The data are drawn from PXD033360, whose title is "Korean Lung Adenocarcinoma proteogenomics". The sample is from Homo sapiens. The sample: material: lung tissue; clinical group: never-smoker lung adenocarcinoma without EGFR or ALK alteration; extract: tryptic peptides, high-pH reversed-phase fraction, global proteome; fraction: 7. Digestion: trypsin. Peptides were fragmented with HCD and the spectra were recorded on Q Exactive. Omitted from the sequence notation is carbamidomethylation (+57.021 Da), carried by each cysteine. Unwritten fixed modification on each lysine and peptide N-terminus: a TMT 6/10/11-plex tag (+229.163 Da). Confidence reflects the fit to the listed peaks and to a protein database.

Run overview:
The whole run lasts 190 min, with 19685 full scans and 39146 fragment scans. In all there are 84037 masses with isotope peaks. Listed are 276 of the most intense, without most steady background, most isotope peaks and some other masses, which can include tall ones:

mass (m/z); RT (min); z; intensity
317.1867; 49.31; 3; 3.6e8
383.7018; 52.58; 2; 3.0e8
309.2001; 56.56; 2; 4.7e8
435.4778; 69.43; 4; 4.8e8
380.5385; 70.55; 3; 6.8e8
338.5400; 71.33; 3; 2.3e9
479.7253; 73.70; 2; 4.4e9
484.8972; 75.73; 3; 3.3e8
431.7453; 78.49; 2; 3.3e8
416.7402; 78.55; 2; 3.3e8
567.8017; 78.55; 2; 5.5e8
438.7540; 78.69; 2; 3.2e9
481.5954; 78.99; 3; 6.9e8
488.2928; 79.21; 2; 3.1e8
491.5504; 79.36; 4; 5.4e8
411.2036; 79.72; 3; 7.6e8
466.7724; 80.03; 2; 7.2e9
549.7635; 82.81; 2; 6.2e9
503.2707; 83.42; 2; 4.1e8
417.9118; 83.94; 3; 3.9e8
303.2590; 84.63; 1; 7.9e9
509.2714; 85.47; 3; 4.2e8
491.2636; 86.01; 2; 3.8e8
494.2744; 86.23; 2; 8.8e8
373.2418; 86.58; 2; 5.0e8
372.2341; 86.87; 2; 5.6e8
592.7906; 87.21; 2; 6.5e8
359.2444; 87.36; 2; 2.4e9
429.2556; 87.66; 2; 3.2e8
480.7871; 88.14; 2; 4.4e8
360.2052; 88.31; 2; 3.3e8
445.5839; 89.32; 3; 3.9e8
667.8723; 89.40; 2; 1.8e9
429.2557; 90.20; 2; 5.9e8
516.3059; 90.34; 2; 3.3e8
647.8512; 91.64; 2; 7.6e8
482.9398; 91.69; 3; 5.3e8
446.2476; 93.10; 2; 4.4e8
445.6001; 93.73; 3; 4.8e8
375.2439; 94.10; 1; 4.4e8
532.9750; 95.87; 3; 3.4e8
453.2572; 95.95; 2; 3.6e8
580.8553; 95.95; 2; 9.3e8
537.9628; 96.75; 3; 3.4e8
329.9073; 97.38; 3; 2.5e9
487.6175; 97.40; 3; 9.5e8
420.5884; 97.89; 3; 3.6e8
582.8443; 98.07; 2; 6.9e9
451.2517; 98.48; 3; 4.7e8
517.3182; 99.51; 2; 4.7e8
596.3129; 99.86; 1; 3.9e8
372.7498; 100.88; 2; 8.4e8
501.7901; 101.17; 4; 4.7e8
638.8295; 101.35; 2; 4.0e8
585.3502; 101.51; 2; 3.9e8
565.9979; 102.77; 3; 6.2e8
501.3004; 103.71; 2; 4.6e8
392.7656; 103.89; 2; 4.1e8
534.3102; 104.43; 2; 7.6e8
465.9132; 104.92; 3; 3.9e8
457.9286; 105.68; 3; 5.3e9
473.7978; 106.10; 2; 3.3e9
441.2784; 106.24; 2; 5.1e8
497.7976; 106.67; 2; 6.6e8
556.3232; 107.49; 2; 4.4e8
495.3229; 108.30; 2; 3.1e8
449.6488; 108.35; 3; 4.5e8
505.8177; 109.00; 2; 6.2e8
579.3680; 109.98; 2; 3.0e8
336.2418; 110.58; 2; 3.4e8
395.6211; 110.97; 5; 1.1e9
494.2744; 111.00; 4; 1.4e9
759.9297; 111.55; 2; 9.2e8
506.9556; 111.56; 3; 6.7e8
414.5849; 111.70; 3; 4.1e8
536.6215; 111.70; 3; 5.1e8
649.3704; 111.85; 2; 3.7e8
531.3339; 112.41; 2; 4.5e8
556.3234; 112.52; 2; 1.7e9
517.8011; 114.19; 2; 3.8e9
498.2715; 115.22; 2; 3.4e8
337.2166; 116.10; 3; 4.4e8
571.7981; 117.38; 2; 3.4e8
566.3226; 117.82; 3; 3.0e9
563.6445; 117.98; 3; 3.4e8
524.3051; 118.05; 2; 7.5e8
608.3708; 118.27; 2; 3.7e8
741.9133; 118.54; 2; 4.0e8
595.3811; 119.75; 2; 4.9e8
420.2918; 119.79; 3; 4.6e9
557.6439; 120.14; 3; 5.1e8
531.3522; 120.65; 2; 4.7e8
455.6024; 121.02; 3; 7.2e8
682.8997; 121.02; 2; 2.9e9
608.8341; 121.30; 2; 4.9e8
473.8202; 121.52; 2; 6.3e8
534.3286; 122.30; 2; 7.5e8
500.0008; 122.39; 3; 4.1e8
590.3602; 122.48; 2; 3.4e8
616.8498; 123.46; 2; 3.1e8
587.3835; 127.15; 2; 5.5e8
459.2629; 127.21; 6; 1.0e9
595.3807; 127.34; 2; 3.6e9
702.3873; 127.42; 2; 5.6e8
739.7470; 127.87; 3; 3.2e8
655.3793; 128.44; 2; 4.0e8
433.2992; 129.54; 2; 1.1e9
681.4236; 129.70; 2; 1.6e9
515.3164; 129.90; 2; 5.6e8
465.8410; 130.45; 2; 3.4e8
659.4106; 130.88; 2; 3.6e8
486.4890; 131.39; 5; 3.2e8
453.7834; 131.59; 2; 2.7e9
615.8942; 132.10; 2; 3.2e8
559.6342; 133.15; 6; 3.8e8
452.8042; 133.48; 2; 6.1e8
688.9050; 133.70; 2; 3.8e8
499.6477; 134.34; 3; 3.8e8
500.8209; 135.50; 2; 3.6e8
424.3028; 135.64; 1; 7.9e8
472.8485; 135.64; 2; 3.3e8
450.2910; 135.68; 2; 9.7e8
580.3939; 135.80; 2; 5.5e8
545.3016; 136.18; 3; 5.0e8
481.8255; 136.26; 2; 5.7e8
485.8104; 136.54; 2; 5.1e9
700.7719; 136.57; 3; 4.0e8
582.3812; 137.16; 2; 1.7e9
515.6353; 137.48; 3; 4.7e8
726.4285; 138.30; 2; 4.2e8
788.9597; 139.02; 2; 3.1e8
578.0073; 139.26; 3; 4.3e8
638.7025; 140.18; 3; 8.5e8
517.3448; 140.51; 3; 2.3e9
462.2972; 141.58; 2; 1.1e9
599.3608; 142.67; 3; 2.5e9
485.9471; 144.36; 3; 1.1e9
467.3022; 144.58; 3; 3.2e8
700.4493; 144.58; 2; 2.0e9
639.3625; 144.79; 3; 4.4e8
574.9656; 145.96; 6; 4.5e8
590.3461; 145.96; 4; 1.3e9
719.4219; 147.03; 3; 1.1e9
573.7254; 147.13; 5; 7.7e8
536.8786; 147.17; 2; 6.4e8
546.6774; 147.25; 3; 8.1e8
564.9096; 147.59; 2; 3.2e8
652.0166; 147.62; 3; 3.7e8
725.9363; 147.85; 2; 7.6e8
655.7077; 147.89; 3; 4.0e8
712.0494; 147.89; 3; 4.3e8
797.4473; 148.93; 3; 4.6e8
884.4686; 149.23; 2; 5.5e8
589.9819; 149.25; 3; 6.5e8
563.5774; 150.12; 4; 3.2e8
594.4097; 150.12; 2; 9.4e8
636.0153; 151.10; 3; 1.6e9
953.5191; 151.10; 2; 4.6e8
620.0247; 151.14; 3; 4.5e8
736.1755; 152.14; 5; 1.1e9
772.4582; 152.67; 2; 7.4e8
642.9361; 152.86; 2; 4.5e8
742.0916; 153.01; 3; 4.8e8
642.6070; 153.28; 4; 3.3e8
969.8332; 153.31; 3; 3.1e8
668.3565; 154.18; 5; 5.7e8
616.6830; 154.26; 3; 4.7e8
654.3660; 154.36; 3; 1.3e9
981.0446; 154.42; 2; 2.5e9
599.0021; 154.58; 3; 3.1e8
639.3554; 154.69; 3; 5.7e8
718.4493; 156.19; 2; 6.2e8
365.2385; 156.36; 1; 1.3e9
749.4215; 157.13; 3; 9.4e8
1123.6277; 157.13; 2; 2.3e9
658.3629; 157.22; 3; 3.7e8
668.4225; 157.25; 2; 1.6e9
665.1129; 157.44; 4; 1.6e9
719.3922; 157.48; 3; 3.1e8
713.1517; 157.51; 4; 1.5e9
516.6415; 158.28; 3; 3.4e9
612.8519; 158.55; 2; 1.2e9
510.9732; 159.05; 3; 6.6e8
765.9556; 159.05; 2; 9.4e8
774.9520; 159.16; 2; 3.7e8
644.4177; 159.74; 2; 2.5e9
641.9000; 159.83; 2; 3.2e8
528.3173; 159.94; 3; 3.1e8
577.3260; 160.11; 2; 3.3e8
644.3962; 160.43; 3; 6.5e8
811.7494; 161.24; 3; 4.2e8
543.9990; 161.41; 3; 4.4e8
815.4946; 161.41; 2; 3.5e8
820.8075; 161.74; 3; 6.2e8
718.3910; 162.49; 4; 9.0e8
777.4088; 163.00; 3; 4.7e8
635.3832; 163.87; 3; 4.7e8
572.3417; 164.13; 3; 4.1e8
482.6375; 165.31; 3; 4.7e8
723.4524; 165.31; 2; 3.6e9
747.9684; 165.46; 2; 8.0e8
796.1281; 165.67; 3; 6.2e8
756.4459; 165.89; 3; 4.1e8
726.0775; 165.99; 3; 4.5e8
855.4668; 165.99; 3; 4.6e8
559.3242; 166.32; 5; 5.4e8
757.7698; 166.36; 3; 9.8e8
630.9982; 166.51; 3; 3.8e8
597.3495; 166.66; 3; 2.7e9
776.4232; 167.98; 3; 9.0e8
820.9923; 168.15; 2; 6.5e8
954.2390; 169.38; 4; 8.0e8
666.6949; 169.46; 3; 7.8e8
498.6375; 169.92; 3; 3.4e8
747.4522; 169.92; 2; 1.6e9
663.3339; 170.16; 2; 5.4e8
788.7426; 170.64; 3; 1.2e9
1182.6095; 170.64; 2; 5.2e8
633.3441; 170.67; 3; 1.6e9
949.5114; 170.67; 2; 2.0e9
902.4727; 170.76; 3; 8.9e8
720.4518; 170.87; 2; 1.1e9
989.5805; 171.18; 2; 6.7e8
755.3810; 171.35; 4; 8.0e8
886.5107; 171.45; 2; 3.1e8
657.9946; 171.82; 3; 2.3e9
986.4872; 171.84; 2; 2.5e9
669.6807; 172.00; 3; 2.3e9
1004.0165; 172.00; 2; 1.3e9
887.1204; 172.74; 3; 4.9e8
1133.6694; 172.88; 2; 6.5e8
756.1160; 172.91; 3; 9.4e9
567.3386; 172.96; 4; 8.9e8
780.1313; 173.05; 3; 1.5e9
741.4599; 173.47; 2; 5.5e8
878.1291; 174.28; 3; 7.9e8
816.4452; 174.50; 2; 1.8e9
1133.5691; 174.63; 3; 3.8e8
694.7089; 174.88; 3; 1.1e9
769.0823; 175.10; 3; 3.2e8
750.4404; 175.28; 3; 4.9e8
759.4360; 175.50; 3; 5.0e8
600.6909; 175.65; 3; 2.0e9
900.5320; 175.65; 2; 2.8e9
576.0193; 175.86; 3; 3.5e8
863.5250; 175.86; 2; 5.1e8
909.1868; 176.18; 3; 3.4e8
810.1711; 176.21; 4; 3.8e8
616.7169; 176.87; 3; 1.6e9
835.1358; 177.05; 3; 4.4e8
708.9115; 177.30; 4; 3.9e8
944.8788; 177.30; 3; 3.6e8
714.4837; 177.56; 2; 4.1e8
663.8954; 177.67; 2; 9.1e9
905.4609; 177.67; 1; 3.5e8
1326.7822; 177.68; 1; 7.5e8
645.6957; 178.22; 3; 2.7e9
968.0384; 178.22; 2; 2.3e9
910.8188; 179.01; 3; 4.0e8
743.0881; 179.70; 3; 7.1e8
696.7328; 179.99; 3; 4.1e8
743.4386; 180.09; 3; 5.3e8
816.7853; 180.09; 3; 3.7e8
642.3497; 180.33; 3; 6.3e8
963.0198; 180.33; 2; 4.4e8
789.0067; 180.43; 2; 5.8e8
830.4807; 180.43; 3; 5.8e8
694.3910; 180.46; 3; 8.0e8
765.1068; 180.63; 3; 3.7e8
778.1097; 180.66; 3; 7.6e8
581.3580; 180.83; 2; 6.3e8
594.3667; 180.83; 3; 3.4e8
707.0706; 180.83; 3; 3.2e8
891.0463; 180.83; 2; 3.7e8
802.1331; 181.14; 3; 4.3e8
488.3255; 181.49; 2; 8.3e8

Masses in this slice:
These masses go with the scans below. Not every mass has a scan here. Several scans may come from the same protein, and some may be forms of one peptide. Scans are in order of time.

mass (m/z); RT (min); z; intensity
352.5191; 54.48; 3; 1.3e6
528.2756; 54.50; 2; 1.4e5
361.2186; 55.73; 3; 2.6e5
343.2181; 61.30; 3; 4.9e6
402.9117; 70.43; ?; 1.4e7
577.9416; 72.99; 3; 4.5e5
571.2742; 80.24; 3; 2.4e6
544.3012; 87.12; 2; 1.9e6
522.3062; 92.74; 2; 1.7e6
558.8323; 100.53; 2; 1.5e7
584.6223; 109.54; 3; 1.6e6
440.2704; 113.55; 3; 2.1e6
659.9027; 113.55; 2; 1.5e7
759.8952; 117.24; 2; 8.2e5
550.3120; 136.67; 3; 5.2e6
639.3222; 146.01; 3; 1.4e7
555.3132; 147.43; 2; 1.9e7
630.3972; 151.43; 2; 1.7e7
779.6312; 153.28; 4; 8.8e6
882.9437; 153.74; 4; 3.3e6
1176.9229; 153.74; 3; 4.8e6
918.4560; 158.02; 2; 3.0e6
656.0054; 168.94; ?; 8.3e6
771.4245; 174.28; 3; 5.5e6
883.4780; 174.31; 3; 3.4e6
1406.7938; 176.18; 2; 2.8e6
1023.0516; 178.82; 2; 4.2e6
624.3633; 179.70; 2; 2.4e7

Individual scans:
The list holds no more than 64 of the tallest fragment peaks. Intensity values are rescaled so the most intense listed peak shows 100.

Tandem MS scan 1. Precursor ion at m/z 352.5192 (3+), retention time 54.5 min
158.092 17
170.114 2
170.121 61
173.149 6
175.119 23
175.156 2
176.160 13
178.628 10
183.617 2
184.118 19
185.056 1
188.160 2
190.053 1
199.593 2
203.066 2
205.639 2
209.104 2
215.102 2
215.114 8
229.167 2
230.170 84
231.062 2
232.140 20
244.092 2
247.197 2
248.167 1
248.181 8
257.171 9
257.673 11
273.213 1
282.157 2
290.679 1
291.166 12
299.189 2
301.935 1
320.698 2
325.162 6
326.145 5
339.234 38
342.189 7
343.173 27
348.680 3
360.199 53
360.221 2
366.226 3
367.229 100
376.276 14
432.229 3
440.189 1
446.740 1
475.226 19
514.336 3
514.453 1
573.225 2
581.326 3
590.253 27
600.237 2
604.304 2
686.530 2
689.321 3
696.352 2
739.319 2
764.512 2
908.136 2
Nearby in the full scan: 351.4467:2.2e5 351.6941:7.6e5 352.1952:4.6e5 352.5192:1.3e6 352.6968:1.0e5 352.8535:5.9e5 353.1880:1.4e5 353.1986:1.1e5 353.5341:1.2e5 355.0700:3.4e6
Assignments: y1-NH3+ at 158.092, y1+ at 175.119, b1++ at 184.118, int. DD-CO at 203.066, int. VD at 215.102, y2-NH3+ at 215.114, whole tag at 230.170, int. DD at 231.062, y2+ at 232.140, int. DQ at 244.092, b3-H2O++ at 282.157, b3++ at 291.166, a1+ at 339.234, y3-H2O+ at 342.189, y3-NH3+ at 343.173, b4++ at 348.680, y3+ at 360.199, b1+ at 367.229, y4+ at 475.226, y5-NH3+ at 573.225, b3+ at 581.326, y5+ at 590.253, y6+ at 689.321, b4+ at 696.352
Rank 1: HVDDQGR (almost certain)

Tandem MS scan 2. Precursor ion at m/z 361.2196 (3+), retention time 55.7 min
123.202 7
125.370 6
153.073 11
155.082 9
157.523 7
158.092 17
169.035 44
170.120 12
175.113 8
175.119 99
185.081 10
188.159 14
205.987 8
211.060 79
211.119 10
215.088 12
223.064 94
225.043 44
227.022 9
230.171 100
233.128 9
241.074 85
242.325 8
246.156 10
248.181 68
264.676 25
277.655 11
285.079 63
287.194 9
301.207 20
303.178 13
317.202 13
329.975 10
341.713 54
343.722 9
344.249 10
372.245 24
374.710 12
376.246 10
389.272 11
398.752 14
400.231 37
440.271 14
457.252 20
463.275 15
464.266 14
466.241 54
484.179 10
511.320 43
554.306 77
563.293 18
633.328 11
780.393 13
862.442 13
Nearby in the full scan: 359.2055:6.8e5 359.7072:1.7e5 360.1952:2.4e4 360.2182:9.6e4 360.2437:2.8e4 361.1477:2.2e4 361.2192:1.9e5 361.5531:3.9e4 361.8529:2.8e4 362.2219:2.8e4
Assignments: y1-NH3+ at 158.092, y1+ at 175.119, whole tag at 230.171, b3++ at 264.676, y5++ at 277.655, b1+ at 301.207, y2+ at 303.178, b5++ at 341.713, a2+ at 344.249, b2+ at 372.245, y3+ at 400.231, y4+ at 457.252, b3-NH3+ at 511.320, y5+ at 554.306
Rank 1: AARPGPQR (almost certain)

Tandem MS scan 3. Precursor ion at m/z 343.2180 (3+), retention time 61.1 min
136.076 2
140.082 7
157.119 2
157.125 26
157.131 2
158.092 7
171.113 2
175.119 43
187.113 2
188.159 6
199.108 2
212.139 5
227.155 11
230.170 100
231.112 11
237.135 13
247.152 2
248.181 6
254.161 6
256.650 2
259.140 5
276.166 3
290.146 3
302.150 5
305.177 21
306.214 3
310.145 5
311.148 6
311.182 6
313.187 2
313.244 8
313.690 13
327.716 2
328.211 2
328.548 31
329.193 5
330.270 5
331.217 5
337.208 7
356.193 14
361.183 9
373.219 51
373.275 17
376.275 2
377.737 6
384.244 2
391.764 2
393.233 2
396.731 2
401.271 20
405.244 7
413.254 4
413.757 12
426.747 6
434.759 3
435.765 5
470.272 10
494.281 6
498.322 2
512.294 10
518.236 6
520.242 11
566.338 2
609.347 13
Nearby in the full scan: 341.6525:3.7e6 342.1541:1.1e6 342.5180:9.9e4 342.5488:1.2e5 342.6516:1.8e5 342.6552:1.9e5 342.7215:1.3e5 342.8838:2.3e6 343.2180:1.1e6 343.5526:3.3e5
Assignments: none
Rank 1: unidentified

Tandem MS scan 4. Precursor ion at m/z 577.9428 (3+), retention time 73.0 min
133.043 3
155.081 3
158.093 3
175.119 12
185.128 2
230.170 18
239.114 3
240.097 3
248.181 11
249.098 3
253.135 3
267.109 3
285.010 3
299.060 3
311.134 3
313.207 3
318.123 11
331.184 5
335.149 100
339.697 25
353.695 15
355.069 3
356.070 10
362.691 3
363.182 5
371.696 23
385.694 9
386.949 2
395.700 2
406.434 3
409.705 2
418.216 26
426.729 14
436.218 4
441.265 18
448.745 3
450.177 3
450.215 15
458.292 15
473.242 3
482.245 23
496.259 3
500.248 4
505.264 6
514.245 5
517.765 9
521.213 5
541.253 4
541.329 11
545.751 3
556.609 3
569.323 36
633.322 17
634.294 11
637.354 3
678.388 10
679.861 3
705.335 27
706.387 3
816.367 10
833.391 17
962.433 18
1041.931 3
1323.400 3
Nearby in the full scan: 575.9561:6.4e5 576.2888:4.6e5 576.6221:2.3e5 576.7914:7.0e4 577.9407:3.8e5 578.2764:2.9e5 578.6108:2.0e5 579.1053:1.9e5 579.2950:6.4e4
Assignments: Imm-C(cam) at 133.043, y1-NH3+ at 158.093, y1+ at 175.119, int. AL at 185.128, whole tag at 230.170, int. HE-CO at 239.114, int. HE-H2O at 249.098, int. HE at 267.109, y2-NH3+ at 318.123, y2+ at 335.149, b4++ at 385.694, b2-CH4SO+ at 441.265, y3+ at 450.177, b5++ at 450.215, b2+ at 505.264, b6++ at 514.245, y4+ at 521.213, b7-NH3++ at 541.253, parent-CH4SO+++ at 556.609, b3-CH4SO+ at 569.323, b3+ at 633.322, y5+ at 634.294, y6+ at 705.335, b4-CH4SO+ at 706.387, y7-NH3+ at 816.367, y7+ at 833.391, y8+ at 962.433
Rank 1: M(+15.99)QQHEQALADCR (almost certain)

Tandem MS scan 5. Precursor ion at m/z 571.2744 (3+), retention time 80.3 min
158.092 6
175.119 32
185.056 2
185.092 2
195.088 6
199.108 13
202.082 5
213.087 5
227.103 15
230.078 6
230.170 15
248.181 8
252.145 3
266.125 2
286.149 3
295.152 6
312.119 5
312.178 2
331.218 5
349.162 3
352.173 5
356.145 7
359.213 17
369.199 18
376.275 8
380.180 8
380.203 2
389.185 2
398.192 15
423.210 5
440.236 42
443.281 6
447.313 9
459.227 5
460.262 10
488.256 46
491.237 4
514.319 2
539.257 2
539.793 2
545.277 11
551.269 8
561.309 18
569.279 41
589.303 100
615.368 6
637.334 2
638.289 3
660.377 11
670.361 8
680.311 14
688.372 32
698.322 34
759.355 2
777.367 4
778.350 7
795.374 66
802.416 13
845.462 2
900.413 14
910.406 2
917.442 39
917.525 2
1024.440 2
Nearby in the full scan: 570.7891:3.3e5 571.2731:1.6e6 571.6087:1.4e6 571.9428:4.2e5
Assignments: y1-NH3+ at 158.092, y1+ at 175.119, int. DP-CO at 185.092, int. GH at 195.088, int. PE-CO at 199.108, int. ND-CO at 202.082, int. DP at 213.087, int. PE at 227.103, int. ND at 230.078, whole tag at 230.170, int. AGH at 266.125, y2-NH3+ at 295.152, y2+ at 312.178, a1+ at 331.218, y3-NH3+ at 352.173, int. PEE at 356.145, b1+ at 359.213, y3+ at 369.199, y7-H2O++ at 389.185, y7++ at 398.192, y4-NH3+ at 423.210, y4+ at 440.236, a2+ at 460.262, b2+ at 488.256, y5-H2O+ at 551.269, a3+ at 561.309, y5+ at 569.279, b3+ at 589.303, a4+ at 660.377, b4-H2O+ at 670.361, y6-H2O+ at 680.311, b4+ at 688.372, y6+ at 698.322, y7-H2O+ at 777.367, y7-NH3+ at 778.350, y7+ at 795.374, b5+ at 802.416, b6-NH3+ at 900.413, y8+ at 910.406, b6+ at 917.442, y9+ at 1024.440
Rank 1: EETVNDPEEAGHR (almost certain)

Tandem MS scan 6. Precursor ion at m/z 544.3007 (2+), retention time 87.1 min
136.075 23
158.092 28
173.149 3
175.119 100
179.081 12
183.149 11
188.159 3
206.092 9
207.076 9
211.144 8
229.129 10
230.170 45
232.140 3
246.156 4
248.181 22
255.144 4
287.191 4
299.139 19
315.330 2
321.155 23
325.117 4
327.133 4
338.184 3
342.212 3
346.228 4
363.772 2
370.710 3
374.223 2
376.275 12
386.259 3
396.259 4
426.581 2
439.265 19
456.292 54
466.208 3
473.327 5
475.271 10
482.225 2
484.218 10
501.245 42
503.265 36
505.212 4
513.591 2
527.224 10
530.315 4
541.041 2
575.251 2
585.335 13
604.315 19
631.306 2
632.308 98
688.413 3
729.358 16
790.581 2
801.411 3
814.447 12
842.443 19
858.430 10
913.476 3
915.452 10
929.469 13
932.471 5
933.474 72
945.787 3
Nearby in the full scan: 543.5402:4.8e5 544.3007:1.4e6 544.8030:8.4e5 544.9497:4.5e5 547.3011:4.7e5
Assignments: y1-NH3+ at 158.092, y1+ at 175.119, int. PL-CO at 183.149, int. PL at 211.144, y2-NH3+ at 229.129, whole tag at 230.170, y2+ at 246.156, b1+ at 287.191, y3-NH3+ at 342.212, a2+ at 346.228, b2+ at 374.223, y4-NH3+ at 439.265, y4+ at 456.292, a3+ at 475.271, b3+ at 503.265, y5+ at 585.335, a4+ at 604.315, b4+ at 632.308, b5+ at 729.358, y7+ at 801.411, a6+ at 814.447, b6+ at 842.443, b7+ at 913.476
Rank 1: GSEEPLAR (almost certain)

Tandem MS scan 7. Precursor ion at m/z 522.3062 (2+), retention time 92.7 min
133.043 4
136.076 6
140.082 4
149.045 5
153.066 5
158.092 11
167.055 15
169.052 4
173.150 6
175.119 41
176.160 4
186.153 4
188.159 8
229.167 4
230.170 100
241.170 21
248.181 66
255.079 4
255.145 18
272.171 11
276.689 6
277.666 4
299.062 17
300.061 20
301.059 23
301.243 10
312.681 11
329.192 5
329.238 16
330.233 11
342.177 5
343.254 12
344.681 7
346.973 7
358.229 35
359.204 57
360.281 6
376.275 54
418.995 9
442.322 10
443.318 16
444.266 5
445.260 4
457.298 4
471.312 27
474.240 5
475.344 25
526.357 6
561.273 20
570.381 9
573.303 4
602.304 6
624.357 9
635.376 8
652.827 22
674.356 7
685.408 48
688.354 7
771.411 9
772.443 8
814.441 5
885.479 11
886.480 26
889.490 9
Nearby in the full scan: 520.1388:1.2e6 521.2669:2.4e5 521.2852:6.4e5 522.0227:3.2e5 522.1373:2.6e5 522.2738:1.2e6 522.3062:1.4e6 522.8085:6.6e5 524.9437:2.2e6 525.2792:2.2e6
Assignments: y1-NH3+ at 158.092, y1+ at 175.119, whole tag at 230.170, y2-NH3+ at 255.145, y2+ at 272.171, a1+ at 330.233, y3-NH3+ at 342.177, b1+ at 358.229, y3+ at 359.204, a2+ at 443.318, b2+ at 471.312, b3+ at 570.381, y5+ at 573.303, b4+ at 685.408, b5+ at 772.443
Rank 1: QIVDSPR (almost certain)

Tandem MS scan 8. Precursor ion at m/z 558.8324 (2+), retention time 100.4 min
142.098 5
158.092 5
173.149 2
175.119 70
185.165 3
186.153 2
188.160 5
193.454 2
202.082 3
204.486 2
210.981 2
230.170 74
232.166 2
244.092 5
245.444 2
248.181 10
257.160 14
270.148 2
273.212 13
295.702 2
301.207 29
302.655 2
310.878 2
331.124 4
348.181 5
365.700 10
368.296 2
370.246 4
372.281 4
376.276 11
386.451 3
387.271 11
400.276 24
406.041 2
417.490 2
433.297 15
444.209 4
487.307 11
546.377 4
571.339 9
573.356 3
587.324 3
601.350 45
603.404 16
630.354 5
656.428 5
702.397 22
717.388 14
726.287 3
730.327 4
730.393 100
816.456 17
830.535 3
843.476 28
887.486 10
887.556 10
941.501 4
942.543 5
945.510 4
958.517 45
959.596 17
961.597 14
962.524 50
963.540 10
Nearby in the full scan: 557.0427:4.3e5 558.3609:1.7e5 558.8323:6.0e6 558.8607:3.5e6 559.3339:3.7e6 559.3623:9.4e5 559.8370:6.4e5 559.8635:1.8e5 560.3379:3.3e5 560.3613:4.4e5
Assignments: y1-NH3+ at 158.092, y1+ at 175.119, int. SN at 202.082, whole tag at 230.170, int. NE at 244.092, y2-NH3+ at 257.160, a1+ at 273.212, b1+ at 301.207, int. SNE at 331.124, y3-NH3+ at 370.246, a2+ at 372.281, y3+ at 387.271, b2+ at 400.276, int. SNEI at 444.209, b3+ at 487.307, a4+ at 573.356, b4+ at 601.350, y5+ at 630.354, a5+ at 702.397, y6+ at 717.388, b5+ at 730.393, y7+ at 816.456, b6+ at 843.476, b7+ at 942.543
Rank 1: AVSNEIVR (almost certain)

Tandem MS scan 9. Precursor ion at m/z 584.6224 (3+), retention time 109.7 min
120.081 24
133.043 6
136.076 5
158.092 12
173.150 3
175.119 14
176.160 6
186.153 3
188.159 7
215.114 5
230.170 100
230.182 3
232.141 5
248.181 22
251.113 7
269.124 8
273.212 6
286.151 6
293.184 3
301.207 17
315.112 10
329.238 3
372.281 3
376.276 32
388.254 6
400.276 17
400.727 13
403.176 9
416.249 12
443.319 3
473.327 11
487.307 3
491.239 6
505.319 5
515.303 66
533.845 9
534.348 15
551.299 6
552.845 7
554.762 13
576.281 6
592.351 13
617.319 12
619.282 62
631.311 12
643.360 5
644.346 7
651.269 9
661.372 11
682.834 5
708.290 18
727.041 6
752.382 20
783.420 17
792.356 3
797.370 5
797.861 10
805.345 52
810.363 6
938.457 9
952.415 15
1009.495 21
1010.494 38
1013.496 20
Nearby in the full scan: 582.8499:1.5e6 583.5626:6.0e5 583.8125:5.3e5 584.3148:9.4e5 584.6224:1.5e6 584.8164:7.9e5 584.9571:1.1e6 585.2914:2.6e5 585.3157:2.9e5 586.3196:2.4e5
Assignments: Imm-F at 120.081, Imm-C(cam) at 133.043, y1-NH3+ at 158.092, y1+ at 175.119, y2-NH3+ at 215.114, whole tag at 230.170, y2+ at 232.141, a1+ at 273.212, int. ER at 286.151, b1+ at 301.207, int. PGC at 315.112, a2+ at 372.281, b2+ at 400.276, b5++ at 400.727, y7++ at 403.176, a3+ at 487.307, y4+ at 491.239, b3+ at 515.303, b8++ at 551.299, y9++ at 554.762, y10++ at 619.282, b9++ at 631.311, b4+ at 644.346, y5+ at 651.269, y6+ at 708.290, b5-NH3+ at 783.420, y7+ at 805.345, y8+ at 952.415
Rank 1: AVDERFPGCMQGR (almost certain)

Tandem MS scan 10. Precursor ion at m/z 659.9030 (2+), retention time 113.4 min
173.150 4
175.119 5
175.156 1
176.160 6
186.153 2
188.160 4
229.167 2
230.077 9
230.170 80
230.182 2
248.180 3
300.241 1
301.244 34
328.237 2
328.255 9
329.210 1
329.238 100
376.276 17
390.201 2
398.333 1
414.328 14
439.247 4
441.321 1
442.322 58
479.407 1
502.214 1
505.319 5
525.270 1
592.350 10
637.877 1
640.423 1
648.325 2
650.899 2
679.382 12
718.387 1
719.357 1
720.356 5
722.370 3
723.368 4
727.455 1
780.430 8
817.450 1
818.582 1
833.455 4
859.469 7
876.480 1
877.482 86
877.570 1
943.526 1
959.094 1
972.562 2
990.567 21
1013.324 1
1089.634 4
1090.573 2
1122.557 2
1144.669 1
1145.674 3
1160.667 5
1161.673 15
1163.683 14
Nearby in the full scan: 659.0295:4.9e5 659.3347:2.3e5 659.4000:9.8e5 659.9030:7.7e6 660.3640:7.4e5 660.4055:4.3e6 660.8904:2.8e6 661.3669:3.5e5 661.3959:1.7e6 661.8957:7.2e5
Assignments: whole tag at 230.170, a1+ at 301.244, b1+ at 329.238, y1+ at 376.276, a2+ at 414.328, y6++ at 439.247, b2+ at 442.322, int. PTSSE at 502.214, y2+ at 505.319, y3+ at 592.350, b4+ at 640.423, parent-H2O++ at 650.899, y4+ at 679.382, b5+ at 727.455, y5+ at 780.430, y6-H2O+ at 859.469, y6+ at 877.482, b7+ at 943.526, y7-H2O+ at 972.562, y7+ at 990.567
Rank 1: VIPTSSEK (almost certain)

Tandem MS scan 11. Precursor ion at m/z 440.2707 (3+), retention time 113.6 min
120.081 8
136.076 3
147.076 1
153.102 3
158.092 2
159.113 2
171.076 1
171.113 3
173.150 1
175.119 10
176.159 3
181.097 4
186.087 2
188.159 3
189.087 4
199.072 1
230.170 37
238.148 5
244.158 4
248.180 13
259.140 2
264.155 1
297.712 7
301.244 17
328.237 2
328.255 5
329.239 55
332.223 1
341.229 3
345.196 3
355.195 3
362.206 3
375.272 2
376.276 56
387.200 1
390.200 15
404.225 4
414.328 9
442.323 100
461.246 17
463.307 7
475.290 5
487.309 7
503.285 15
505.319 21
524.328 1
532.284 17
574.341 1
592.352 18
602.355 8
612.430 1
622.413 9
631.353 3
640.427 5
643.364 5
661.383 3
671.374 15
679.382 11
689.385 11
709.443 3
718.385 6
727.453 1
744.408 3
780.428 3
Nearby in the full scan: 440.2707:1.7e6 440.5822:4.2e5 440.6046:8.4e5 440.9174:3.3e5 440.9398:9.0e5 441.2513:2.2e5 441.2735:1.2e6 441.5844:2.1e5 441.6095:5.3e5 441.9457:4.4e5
Same neutral mass as scan 10, at another charge and at about the same time. Recurring here: that scan's b2+, b4+, b5+, y1+, y2+, y3+, y4+ and y5+.
Assignments: int. TS-H2O at 171.076, int. TS at 189.087, whole tag at 230.170, y2-H2O++ at 244.158, a1+ at 301.244, b1+ at 329.239, y1+ at 376.276, a2+ at 414.328, b2+ at 442.323, y2-H2O+ at 487.309, y2+ at 505.319, y3-H2O+ at 574.341, y3+ at 592.352, a4+ at 612.430, b4-H2O+ at 622.413, b4+ at 640.427, y4+ at 679.382, b5-H2O+ at 709.443, b5+ at 727.453, y5+ at 780.428
Rank 1: VIPTSSEK (almost certain)

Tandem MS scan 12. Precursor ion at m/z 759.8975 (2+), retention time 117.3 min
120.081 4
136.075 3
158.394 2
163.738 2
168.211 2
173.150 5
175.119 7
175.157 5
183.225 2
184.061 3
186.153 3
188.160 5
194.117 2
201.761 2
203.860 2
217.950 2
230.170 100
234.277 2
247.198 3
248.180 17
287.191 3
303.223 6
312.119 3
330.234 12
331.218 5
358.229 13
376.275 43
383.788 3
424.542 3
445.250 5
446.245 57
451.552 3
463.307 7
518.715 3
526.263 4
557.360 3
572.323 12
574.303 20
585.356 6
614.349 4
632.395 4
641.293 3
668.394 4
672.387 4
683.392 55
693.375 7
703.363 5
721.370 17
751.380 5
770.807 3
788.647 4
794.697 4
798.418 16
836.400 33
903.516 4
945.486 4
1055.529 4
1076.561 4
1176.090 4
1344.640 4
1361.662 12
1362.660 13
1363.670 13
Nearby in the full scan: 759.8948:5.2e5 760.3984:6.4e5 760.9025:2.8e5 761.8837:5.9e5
Assignments: Imm-F at 120.081, Imm-Y at 136.075, whole tag at 230.170, a1+ at 303.223, b1+ at 331.218, y1+ at 376.275, b2+ at 446.245, y2+ at 463.307, b3+ at 574.303, y4+ at 683.392, a4+ at 693.375, b4-H2O+ at 703.363, b4+ at 721.370, parent-NH3++ at 751.380, y5+ at 798.418, b5+ at 836.400, y6+ at 945.486, y7-H2O+ at 1055.529
Rank 1: TDQFN(+0.98)GYSK (almost certain)

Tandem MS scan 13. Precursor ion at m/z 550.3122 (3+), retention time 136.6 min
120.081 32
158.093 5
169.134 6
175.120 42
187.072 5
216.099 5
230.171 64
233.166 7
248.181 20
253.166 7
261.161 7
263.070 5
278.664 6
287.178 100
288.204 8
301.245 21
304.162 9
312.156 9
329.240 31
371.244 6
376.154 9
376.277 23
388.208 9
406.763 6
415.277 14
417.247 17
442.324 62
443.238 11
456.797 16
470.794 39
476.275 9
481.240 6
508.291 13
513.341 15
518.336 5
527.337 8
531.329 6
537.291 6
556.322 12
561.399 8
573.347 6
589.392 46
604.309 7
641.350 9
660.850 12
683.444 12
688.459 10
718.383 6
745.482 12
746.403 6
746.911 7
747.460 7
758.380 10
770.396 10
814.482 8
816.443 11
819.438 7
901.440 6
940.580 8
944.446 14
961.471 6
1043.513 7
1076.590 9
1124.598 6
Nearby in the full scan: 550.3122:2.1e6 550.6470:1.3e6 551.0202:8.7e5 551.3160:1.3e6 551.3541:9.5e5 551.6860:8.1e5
Assignments: Imm-F at 120.081, y1-NH3+ at 158.093, y1+ at 175.120, int. GE at 187.072, whole tag at 230.171, int. LF-CO at 233.166, int. LF at 261.161, y4-NH3++ at 278.664, y4++ at 287.178, a1+ at 301.245, y2+ at 304.162, b1+ at 329.240, y6++ at 388.208, b2+ at 442.324, y3-NH3+ at 443.238, y8++ at 481.240, y4-NH3+ at 556.322, a3+ at 561.399, y4+ at 573.347, b3+ at 589.392, y10++ at 604.309, y11++ at 660.850, b4+ at 688.459, b5+ at 745.482, y6-NH3+ at 758.380, y8-NH3+ at 944.446, y8+ at 961.471, y9-NH3+ at 1043.513, b8+ at 1076.590
Rank 1: VLFVGESDIRER (almost certain)

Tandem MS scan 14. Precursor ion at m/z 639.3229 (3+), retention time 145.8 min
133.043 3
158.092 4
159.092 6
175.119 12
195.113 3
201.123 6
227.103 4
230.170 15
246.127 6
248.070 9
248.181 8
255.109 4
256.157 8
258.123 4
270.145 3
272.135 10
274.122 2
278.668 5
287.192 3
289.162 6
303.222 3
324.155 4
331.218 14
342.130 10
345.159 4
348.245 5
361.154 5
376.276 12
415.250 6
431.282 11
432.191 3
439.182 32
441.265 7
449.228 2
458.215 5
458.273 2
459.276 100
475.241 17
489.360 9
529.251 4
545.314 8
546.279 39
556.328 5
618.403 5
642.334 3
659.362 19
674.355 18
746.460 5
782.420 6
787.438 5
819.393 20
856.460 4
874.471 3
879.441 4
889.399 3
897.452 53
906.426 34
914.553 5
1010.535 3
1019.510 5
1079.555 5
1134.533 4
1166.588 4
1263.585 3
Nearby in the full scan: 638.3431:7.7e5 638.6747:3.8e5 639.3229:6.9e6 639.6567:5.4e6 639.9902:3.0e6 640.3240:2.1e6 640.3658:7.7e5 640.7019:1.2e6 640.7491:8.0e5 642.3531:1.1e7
Assignments: Imm-C(cam) at 133.043, y1-NH3+ at 158.092, Imm-W at 159.092, y1+ at 175.119, int. PP at 195.113, int. IS at 201.123, int. PE at 227.103, whole tag at 230.170, int. CI-CO at 246.127, int. SC at 248.070, int. AW at 258.123, y2-NH3+ at 272.135, int. CI at 274.122, y2+ at 289.162, a1+ at 303.222, int. PPE at 324.155, b1+ at 331.218, int. PED at 342.130, int. CIA at 345.159, int. ISC at 361.154, a2+ at 431.282, int. SCIA at 432.191, int. PPED at 439.182, b2-H2O+ at 441.265, y3-NH3+ at 458.215, b2+ at 459.276, y3+ at 475.241, y4-NH3+ at 529.251, y4+ at 546.279, b3+ at 556.328, y5-NH3+ at 642.334, y5+ at 659.362, b5+ at 782.420, y6+ at 819.393, b6-H2O+ at 879.441, y7-NH3+ at 889.399, b6+ at 897.452, y7+ at 906.426, b7+ at 1010.535, y8+ at 1019.510, b8-H2O+ at 1079.555, y9+ at 1134.533, y10+ at 1263.585
Rank 1: TQPPEDISCIAWNR (almost certain)

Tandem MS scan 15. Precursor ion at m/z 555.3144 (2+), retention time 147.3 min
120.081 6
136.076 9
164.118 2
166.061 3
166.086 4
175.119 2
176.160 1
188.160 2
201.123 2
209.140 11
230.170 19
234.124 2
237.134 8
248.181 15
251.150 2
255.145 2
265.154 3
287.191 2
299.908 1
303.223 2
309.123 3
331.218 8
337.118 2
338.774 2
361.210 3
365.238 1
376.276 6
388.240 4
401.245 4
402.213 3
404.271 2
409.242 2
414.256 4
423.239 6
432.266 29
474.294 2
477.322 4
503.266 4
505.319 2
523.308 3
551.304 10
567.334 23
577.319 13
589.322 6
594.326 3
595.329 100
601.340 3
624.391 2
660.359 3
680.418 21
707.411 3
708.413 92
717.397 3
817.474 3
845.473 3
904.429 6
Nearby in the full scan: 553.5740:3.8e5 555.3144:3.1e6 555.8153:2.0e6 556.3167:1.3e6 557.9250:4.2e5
Assignments: Imm-F at 120.081, Imm-Y at 136.076, y1+ at 166.086, int. HV-CO at 209.140, whole tag at 230.170, int. HV at 237.134, int. IH at 251.150, y2+ at 265.154, a1+ at 303.223, b1+ at 331.218, y3+ at 402.213, a2+ at 404.271, b2-H2O+ at 414.256, b5++ at 423.239, b2+ at 432.266, a3+ at 567.334, b3-H2O+ at 577.319, b3+ at 595.329, a4+ at 680.418, b4+ at 708.413, a5+ at 817.474, b5+ at 845.473
Rank 1: TTYIHVF (almost certain)
Probably co-isolated: MLDAEDIVGTARPDEK (4+, m/z 555.30): y1+ at 376.276, b2+ at 474.294, y2+ at 505.319, b3+ at 589.322, b4+ at 660.359, y4+ at 717.397, b6+ at 904.429

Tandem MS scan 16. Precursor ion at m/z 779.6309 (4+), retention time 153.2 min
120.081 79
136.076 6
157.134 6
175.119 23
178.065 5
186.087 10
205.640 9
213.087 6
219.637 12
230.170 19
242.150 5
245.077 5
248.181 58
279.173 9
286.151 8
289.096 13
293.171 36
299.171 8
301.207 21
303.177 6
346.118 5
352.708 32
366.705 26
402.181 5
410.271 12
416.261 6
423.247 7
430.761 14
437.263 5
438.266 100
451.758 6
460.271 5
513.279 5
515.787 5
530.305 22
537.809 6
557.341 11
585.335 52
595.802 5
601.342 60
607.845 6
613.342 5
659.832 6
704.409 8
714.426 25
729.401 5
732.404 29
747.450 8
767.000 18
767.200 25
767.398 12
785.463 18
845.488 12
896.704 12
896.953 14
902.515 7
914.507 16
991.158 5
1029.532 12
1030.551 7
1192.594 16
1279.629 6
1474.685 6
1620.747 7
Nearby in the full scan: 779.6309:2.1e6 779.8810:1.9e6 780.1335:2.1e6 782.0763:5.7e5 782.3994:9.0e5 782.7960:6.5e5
Assignments: Imm-F at 120.081, Imm-Y at 136.076, y1+ at 175.119, int. GQ at 186.087, b2++ at 219.637, whole tag at 230.170, int. QL at 242.150, int. DE at 245.077, y2-NH3+ at 286.151, int. QC at 289.096, b3++ at 293.171, int. LGQ at 299.171, b1+ at 301.207, y2+ at 303.177, int. GQC at 346.118, b4++ at 366.705, int. CQL at 402.181, a2+ at 410.271, y3+ at 416.261, b5++ at 423.247, b2+ at 438.266, b6++ at 451.758, y4-NH3+ at 513.279, b7++ at 515.787, y4+ at 530.305, a3+ at 557.341, b3+ at 585.335, b8++ at 595.802, y5+ at 601.342, b9++ at 659.832, a4+ at 704.409, y6+ at 714.426, b4+ at 732.404, y7+ at 785.463, b5+ at 845.488, b6+ at 902.515, y8+ at 914.507, y9+ at 1029.532, y10+ at 1192.594, y11+ at 1279.629, y14-CH4SO+ at 1620.747
Rank 1: AHFFLGQCQLEM(+15.99)ESYDEAIANLQR (highly likely)

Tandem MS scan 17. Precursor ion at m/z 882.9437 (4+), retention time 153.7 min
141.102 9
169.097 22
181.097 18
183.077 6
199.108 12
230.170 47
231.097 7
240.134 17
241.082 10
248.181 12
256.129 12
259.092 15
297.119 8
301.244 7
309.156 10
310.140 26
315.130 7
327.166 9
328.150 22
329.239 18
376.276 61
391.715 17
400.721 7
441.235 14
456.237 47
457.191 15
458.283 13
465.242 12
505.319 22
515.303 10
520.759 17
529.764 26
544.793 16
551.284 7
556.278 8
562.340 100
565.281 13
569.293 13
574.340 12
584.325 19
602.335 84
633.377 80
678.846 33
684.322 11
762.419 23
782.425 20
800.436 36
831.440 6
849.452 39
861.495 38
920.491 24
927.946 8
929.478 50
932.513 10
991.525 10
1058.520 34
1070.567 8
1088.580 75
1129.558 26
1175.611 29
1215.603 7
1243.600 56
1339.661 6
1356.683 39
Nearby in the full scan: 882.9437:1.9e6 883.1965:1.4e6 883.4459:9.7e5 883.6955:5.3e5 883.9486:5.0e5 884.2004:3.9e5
Assignments: int. PA-CO at 141.102, int. PA at 169.097, int. PT-H2O at 181.097, int. PT at 199.108, whole tag at 230.170, int. TE at 231.097, int. PAA at 240.134, int. EE-H2O at 241.082, int. SPA at 256.129, int. EE at 259.092, int. EAN-H2O at 297.119, a1+ at 301.244, int. PTE-H2O at 310.140, int. EAN at 315.130, int. SPAA at 327.166, int. PTE at 328.150, b1+ at 329.239, y1+ at 376.276, int. LPTE at 441.235, int. PTEE at 457.191, b2+ at 458.283, y2+ at 505.319, b3+ at 515.303, y9++ at 544.793, y3+ at 562.340, int. PTELQ at 569.293, a4+ at 574.340, b4-H2O+ at 584.325, b4+ at 602.335, y4+ at 633.377, int. PTELQD at 684.322, y5+ at 762.419, b6-H2O+ at 782.425, b6+ at 800.436, y6-H2O+ at 831.440, y6+ at 849.452, y7+ at 920.491, b7+ at 929.478, y8+ at 991.525, b8+ at 1058.520, y9-H2O+ at 1070.567, y9+ at 1088.580, b9+ at 1129.558, y10+ at 1175.611, a10+ at 1215.603, b10+ at 1243.600, b11-NH3+ at 1339.661, b11+ at 1356.683
Rank 1: VEGSPTEEANLPTELQDNSLSPAASEAGEK (almost certain)

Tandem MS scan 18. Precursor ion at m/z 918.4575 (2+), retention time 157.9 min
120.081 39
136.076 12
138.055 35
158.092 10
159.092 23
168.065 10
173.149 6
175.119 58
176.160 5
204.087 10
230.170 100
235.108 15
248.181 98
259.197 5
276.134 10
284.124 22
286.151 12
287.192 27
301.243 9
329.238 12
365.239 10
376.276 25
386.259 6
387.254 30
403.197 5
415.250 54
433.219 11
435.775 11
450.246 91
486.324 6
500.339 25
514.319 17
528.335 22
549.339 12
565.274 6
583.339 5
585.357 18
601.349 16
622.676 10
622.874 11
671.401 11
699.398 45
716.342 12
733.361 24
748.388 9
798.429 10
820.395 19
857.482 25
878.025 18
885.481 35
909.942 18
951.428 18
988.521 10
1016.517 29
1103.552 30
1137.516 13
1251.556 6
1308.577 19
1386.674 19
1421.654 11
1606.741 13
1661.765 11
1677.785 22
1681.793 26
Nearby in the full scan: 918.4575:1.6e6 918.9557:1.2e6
Assignments: Imm-F at 120.081, y1-NH3+ at 158.092, Imm-W at 159.092, y1+ at 175.119, whole tag at 230.170, a1+ at 259.197, int. FQ at 276.134, int. PAD at 284.124, y2-NH3+ at 286.151, b1+ at 287.192, a2+ at 387.254, b2+ at 415.250, y3-NH3+ at 433.219, y3+ at 450.246, a3+ at 500.339, b3+ at 528.335, y4+ at 565.274, b4+ at 585.357, a5+ at 671.401, b5+ at 699.398, y6-NH3+ at 716.342, y6+ at 733.361, y7+ at 820.395, a6+ at 857.482, b6+ at 885.481, parent-NH3++ at 909.942, y8+ at 951.428, a7+ at 988.521, b7+ at 1016.517, b8+ at 1103.552, y9+ at 1137.516, y10+ at 1251.556, y11+ at 1308.577, b11+ at 1386.674, y12+ at 1421.654
Rank 1: GQLGNWMSPADFQR (almost certain)

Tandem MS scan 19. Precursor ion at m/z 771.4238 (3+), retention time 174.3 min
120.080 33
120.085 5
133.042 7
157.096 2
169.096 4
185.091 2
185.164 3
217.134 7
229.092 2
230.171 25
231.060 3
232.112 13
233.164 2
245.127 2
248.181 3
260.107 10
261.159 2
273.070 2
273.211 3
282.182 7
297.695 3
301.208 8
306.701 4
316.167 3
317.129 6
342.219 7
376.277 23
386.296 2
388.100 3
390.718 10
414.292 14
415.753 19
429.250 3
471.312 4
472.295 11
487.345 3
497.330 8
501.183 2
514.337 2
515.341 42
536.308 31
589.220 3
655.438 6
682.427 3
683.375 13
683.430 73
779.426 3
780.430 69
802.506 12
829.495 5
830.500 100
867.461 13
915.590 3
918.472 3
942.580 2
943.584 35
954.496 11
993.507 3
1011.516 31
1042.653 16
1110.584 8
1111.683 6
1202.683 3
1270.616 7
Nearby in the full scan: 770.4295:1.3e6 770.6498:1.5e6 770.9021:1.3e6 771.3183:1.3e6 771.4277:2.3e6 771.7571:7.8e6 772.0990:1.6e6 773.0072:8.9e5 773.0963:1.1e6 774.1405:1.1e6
Assignments: Imm-F at 120.080, Imm-C(cam) at 133.042, int. VG at 157.096, int. PA at 169.096, int. SP at 185.091, int. PF-CO at 217.134, whole tag at 230.171, int. VC-CO at 232.112, int. FL-CO at 233.164, int. PF at 245.127, int. VC at 260.107, int. FL at 261.159, a1+ at 273.211, b1+ at 301.208, int. PAF at 316.167, int. CVG at 317.129, y1+ at 376.277, a2+ at 386.296, y4++ at 390.718, b2+ at 414.292, int. PAFL at 429.250, a3+ at 487.345, b3-H2O+ at 497.330, b3+ at 515.341, y2+ at 536.308, a5+ at 655.438, y3+ at 683.375, b5+ at 683.430, y4+ at 780.430, a6+ at 802.506, b6+ at 830.500, y5+ at 867.461, a7+ at 915.590, b7+ at 943.584, y6+ at 954.496, y7-H2O+ at 993.507, y7+ at 1011.516, b8+ at 1042.653, y8+ at 1110.584, b9+ at 1202.683, y9+ at 1270.616
Rank 1: ALTPAFLVCVGSSPFCK (almost certain)

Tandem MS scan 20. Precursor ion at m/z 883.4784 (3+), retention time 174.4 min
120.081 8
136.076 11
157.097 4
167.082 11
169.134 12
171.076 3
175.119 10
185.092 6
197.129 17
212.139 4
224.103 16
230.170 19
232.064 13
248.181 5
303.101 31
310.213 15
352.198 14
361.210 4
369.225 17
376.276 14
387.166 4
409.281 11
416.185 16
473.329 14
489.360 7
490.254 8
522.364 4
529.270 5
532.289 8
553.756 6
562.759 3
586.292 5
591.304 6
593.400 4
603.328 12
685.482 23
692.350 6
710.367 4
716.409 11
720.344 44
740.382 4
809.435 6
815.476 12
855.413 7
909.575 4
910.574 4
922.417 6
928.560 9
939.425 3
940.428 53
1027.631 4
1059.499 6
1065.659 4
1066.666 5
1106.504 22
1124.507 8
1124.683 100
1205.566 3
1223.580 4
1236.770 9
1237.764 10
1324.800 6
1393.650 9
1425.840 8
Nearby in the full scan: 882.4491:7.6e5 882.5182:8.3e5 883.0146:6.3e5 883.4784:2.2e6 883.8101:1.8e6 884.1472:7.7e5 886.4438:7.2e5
Assignments: Imm-Y at 136.076, int. PS-CO at 157.097, int. PS-H2O at 167.082, int. PV-CO at 169.134, y1+ at 175.119, int. PS at 185.092, int. PV at 197.129, whole tag at 230.170, int. IPV at 310.213, y3-NH3+ at 352.198, b1+ at 361.210, y3+ at 369.225, int. PVIV at 409.281, b2+ at 490.254, int. PVIVI at 522.364, y4+ at 532.289, b3+ at 591.304, int. PVIVIA at 593.400, y5+ at 603.328, a4+ at 692.350, y6+ at 716.409, b4+ at 720.344, y7+ at 815.476, b6-H2O+ at 922.417, y8+ at 928.560, b6+ at 940.428, y9+ at 1027.631, b8-H2O+ at 1106.504, b8+ at 1124.507, y10+ at 1124.683, b9-H2O+ at 1205.566, b9+ at 1223.580, y11+ at 1237.764, y12+ at 1324.800, b11-H2O+ at 1393.650, y13+ at 1425.840
Rank 1: METEYGPSVTSIPVIVIAYPPR (almost certain)

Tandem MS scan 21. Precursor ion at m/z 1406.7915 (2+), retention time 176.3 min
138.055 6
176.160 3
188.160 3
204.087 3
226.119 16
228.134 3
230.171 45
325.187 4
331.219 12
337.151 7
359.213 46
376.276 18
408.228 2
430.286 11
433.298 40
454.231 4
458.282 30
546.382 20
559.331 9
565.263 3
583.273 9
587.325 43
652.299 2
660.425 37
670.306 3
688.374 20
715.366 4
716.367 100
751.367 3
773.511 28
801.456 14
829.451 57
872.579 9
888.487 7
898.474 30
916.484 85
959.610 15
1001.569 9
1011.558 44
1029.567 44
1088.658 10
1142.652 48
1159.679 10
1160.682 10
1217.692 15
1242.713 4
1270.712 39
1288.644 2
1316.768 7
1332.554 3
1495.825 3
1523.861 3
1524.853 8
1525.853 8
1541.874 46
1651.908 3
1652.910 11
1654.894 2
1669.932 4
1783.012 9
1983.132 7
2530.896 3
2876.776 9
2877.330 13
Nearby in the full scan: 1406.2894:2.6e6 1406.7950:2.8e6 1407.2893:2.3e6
Assignments: int. QP at 226.119, int. QV at 228.134, whole tag at 230.171, int. PQV at 325.187, a1+ at 331.219, b1+ at 359.213, y1+ at 376.276, a2+ at 430.286, y2+ at 433.298, int. PQVE at 454.231, b2+ at 458.282, y3+ at 546.382, a3+ at 559.331, int. PQVEE at 583.273, b3+ at 587.325, y4+ at 660.425, int. PQVEES at 670.306, a4+ at 688.374, b4+ at 716.367, y5+ at 773.511, a5+ at 801.456, b5+ at 829.451, y6+ at 872.579, a6+ at 888.487, b6-H2O+ at 898.474, b6+ at 916.484, y7+ at 959.610, a7+ at 1001.569, b7-H2O+ at 1011.558, b7+ at 1029.567, y8+ at 1088.658, b8+ at 1142.652, y9+ at 1217.692, a9+ at 1242.713, b9+ at 1270.712, y10+ at 1316.768, b11+ at 1495.825, y12-H2O+ at 1523.861, y12-NH3+ at 1524.853, y12-NH3+ iso1 at 1525.853, y12+ at 1541.874, y13-NH3+ at 1652.910, y13+ at 1669.932, y14+ at 1783.012, y16+ at 1983.132
Rank 1: EVEEISLLQPQVEESVLNLGK isolated at M+1 (almost certain)

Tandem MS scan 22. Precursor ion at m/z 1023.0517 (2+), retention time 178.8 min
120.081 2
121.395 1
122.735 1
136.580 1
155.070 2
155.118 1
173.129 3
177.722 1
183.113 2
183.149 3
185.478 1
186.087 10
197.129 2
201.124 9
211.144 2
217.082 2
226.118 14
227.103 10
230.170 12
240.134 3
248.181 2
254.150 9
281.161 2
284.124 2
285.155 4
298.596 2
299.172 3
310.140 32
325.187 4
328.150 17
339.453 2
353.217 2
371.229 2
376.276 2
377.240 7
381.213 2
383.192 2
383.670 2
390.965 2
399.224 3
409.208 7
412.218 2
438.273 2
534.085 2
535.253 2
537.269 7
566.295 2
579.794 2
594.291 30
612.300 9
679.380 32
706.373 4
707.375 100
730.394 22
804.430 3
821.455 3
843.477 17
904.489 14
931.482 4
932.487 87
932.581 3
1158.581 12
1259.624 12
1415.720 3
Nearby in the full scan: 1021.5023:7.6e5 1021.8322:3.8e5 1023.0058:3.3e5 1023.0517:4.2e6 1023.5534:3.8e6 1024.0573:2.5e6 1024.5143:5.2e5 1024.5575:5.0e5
Assignments: Imm-F at 120.081, int. TV-CO at 173.129, int. TV-H2O at 183.113, int. LP-CO at 183.149, int. GQ at 186.087, int. TV at 201.124, int. LP at 211.144, int. PQ at 226.118, int. PE at 227.103, whole tag at 230.170, int. VGQ at 285.155, int. GQL at 299.172, int. PET-H2O at 310.140, int. PET at 328.150, y4-H2O+ at 371.229, b1+ at 377.240, b2+ at 537.269, a3+ at 566.295, b3+ at 594.291, int. PETVGQ at 612.300, a4+ at 679.380, b4+ at 707.375, b5+ at 804.430, a6+ at 904.489, b6+ at 932.487, b8+ at 1158.581, b9+ at 1259.624, b11+ at 1415.720
Rank 1: FCGLPQPETVGQLGTVL (almost certain)

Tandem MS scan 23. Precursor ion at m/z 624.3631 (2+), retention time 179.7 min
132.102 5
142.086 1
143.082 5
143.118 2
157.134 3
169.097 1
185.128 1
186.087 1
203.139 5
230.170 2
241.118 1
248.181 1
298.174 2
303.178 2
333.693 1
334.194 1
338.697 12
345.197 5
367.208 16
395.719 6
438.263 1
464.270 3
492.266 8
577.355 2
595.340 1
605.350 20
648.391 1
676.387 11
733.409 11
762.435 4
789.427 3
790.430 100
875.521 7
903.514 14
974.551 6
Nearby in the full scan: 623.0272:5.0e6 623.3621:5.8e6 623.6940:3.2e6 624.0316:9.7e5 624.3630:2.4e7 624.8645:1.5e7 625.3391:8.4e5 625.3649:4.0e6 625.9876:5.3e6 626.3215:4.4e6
Assignments: y1+ at 132.102, int. AA at 143.082, y2-H2O+ at 185.128, int. AGG at 186.087, y2+ at 203.139, whole tag at 230.170, b1+ at 345.197, a2+ at 464.270, b2+ at 492.266, a3+ at 577.355, b3+ at 605.350, a4+ at 648.391, b4+ at 676.387, b5+ at 733.409, a6+ at 762.435, b6+ at 790.430, a7+ at 875.521, b7+ at 903.514, b8+ at 974.551
Rank 1: DFLAGGIAAAI (almost certain)

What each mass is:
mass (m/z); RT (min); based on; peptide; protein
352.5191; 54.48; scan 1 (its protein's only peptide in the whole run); HVDDQGR; ARHGAP12 (rests on one peptide)
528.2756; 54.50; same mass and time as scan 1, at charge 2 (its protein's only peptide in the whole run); HVDDQGR; ARHGAP12 (rests on one peptide)
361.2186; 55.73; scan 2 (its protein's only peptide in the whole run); AARPGPQR; WNK2 (rests on one peptide)
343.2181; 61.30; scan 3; no label; -
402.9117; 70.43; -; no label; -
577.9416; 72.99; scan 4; M(+15.99)QQHEQALADCR; STUB1
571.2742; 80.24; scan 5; EETVNDPEEAGHR; NOP56
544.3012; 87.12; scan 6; GSEEPLAR; MPO
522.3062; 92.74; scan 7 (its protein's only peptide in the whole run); QIVDSPR; MAGI1 (rests on one peptide)
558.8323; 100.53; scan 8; AVSNEIVR; MPO
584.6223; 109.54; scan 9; AVDERFPGCMQGR; PCK2
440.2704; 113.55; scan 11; VIPTSSEK; MXRA5
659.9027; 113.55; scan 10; VIPTSSEK; MXRA5
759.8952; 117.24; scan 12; TDQFN(+0.98)GYSK; MXRA5
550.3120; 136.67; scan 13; VLFVGESDIRER; HS1BP3
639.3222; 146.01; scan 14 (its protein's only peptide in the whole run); TQPPEDISCIAWNR; SEC31A (rests on one peptide)
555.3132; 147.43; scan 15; TTYIHVF; MXRA5
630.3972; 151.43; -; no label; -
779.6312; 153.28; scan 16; AHFFLGQCQLEM(+15.99)ESYDEAIANLQR; STUB1
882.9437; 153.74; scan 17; VEGSPTEEANLPTELQDNSLSPAASEAGEK; LRBA
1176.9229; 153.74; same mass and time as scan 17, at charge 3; VEGSPTEEANLPTELQDNSLSPAASEAGEK; LRBA
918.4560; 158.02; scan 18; GQLGNWMSPADFQR; PCK2
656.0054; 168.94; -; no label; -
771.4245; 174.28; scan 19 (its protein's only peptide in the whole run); ALTPAFLVCVGSSPFCK; TTC4 (rests on one peptide)
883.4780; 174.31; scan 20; METEYGPSVTSIPVIVIAYPPR; MXRA5
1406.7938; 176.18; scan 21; EVEEISLLQPQVEESVLNLGK isolated at M+1; NOP56
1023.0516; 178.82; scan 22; FCGLPQPETVGQLGTVL; MPO
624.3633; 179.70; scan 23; DFLAGGIAAAI; SLC25A6

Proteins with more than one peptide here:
- Scans 4 and 16: 2 peptides of E3 ubiquitin-protein ligase CHIP (STUB1, Q9UNE7). These scans cover residues 73-84 and 96-119 of its 303 residues.
- Scans 5 and 21: 2 peptides of Nucleolar protein 56 (NOP56, O00567). These scans cover residues 21-41 and 541-553 of its 594 residues.
- Scans 6, 8 and 22: 3 peptides of Myeloperoxidase (MPO, P05164). These scans cover residues 229-236, 344-351 and 605-621 of its 745 residues.
- Scans 9 and 18: 2 peptides of Phosphoenolpyruvate carboxykinase [GTP], mitochondrial (PCK2, Q16822). These scans cover residues 129-155 of its 640 residues.
- Scans 10, 11, 12, 15 and 20: 4 peptides of Matrix-remodeling-associated protein 5 (MXRA5, Q9NR99). These scans cover residues 1692-1700, 2387-2394, 2713-2734 and 2822-2828 of its 2828 residues.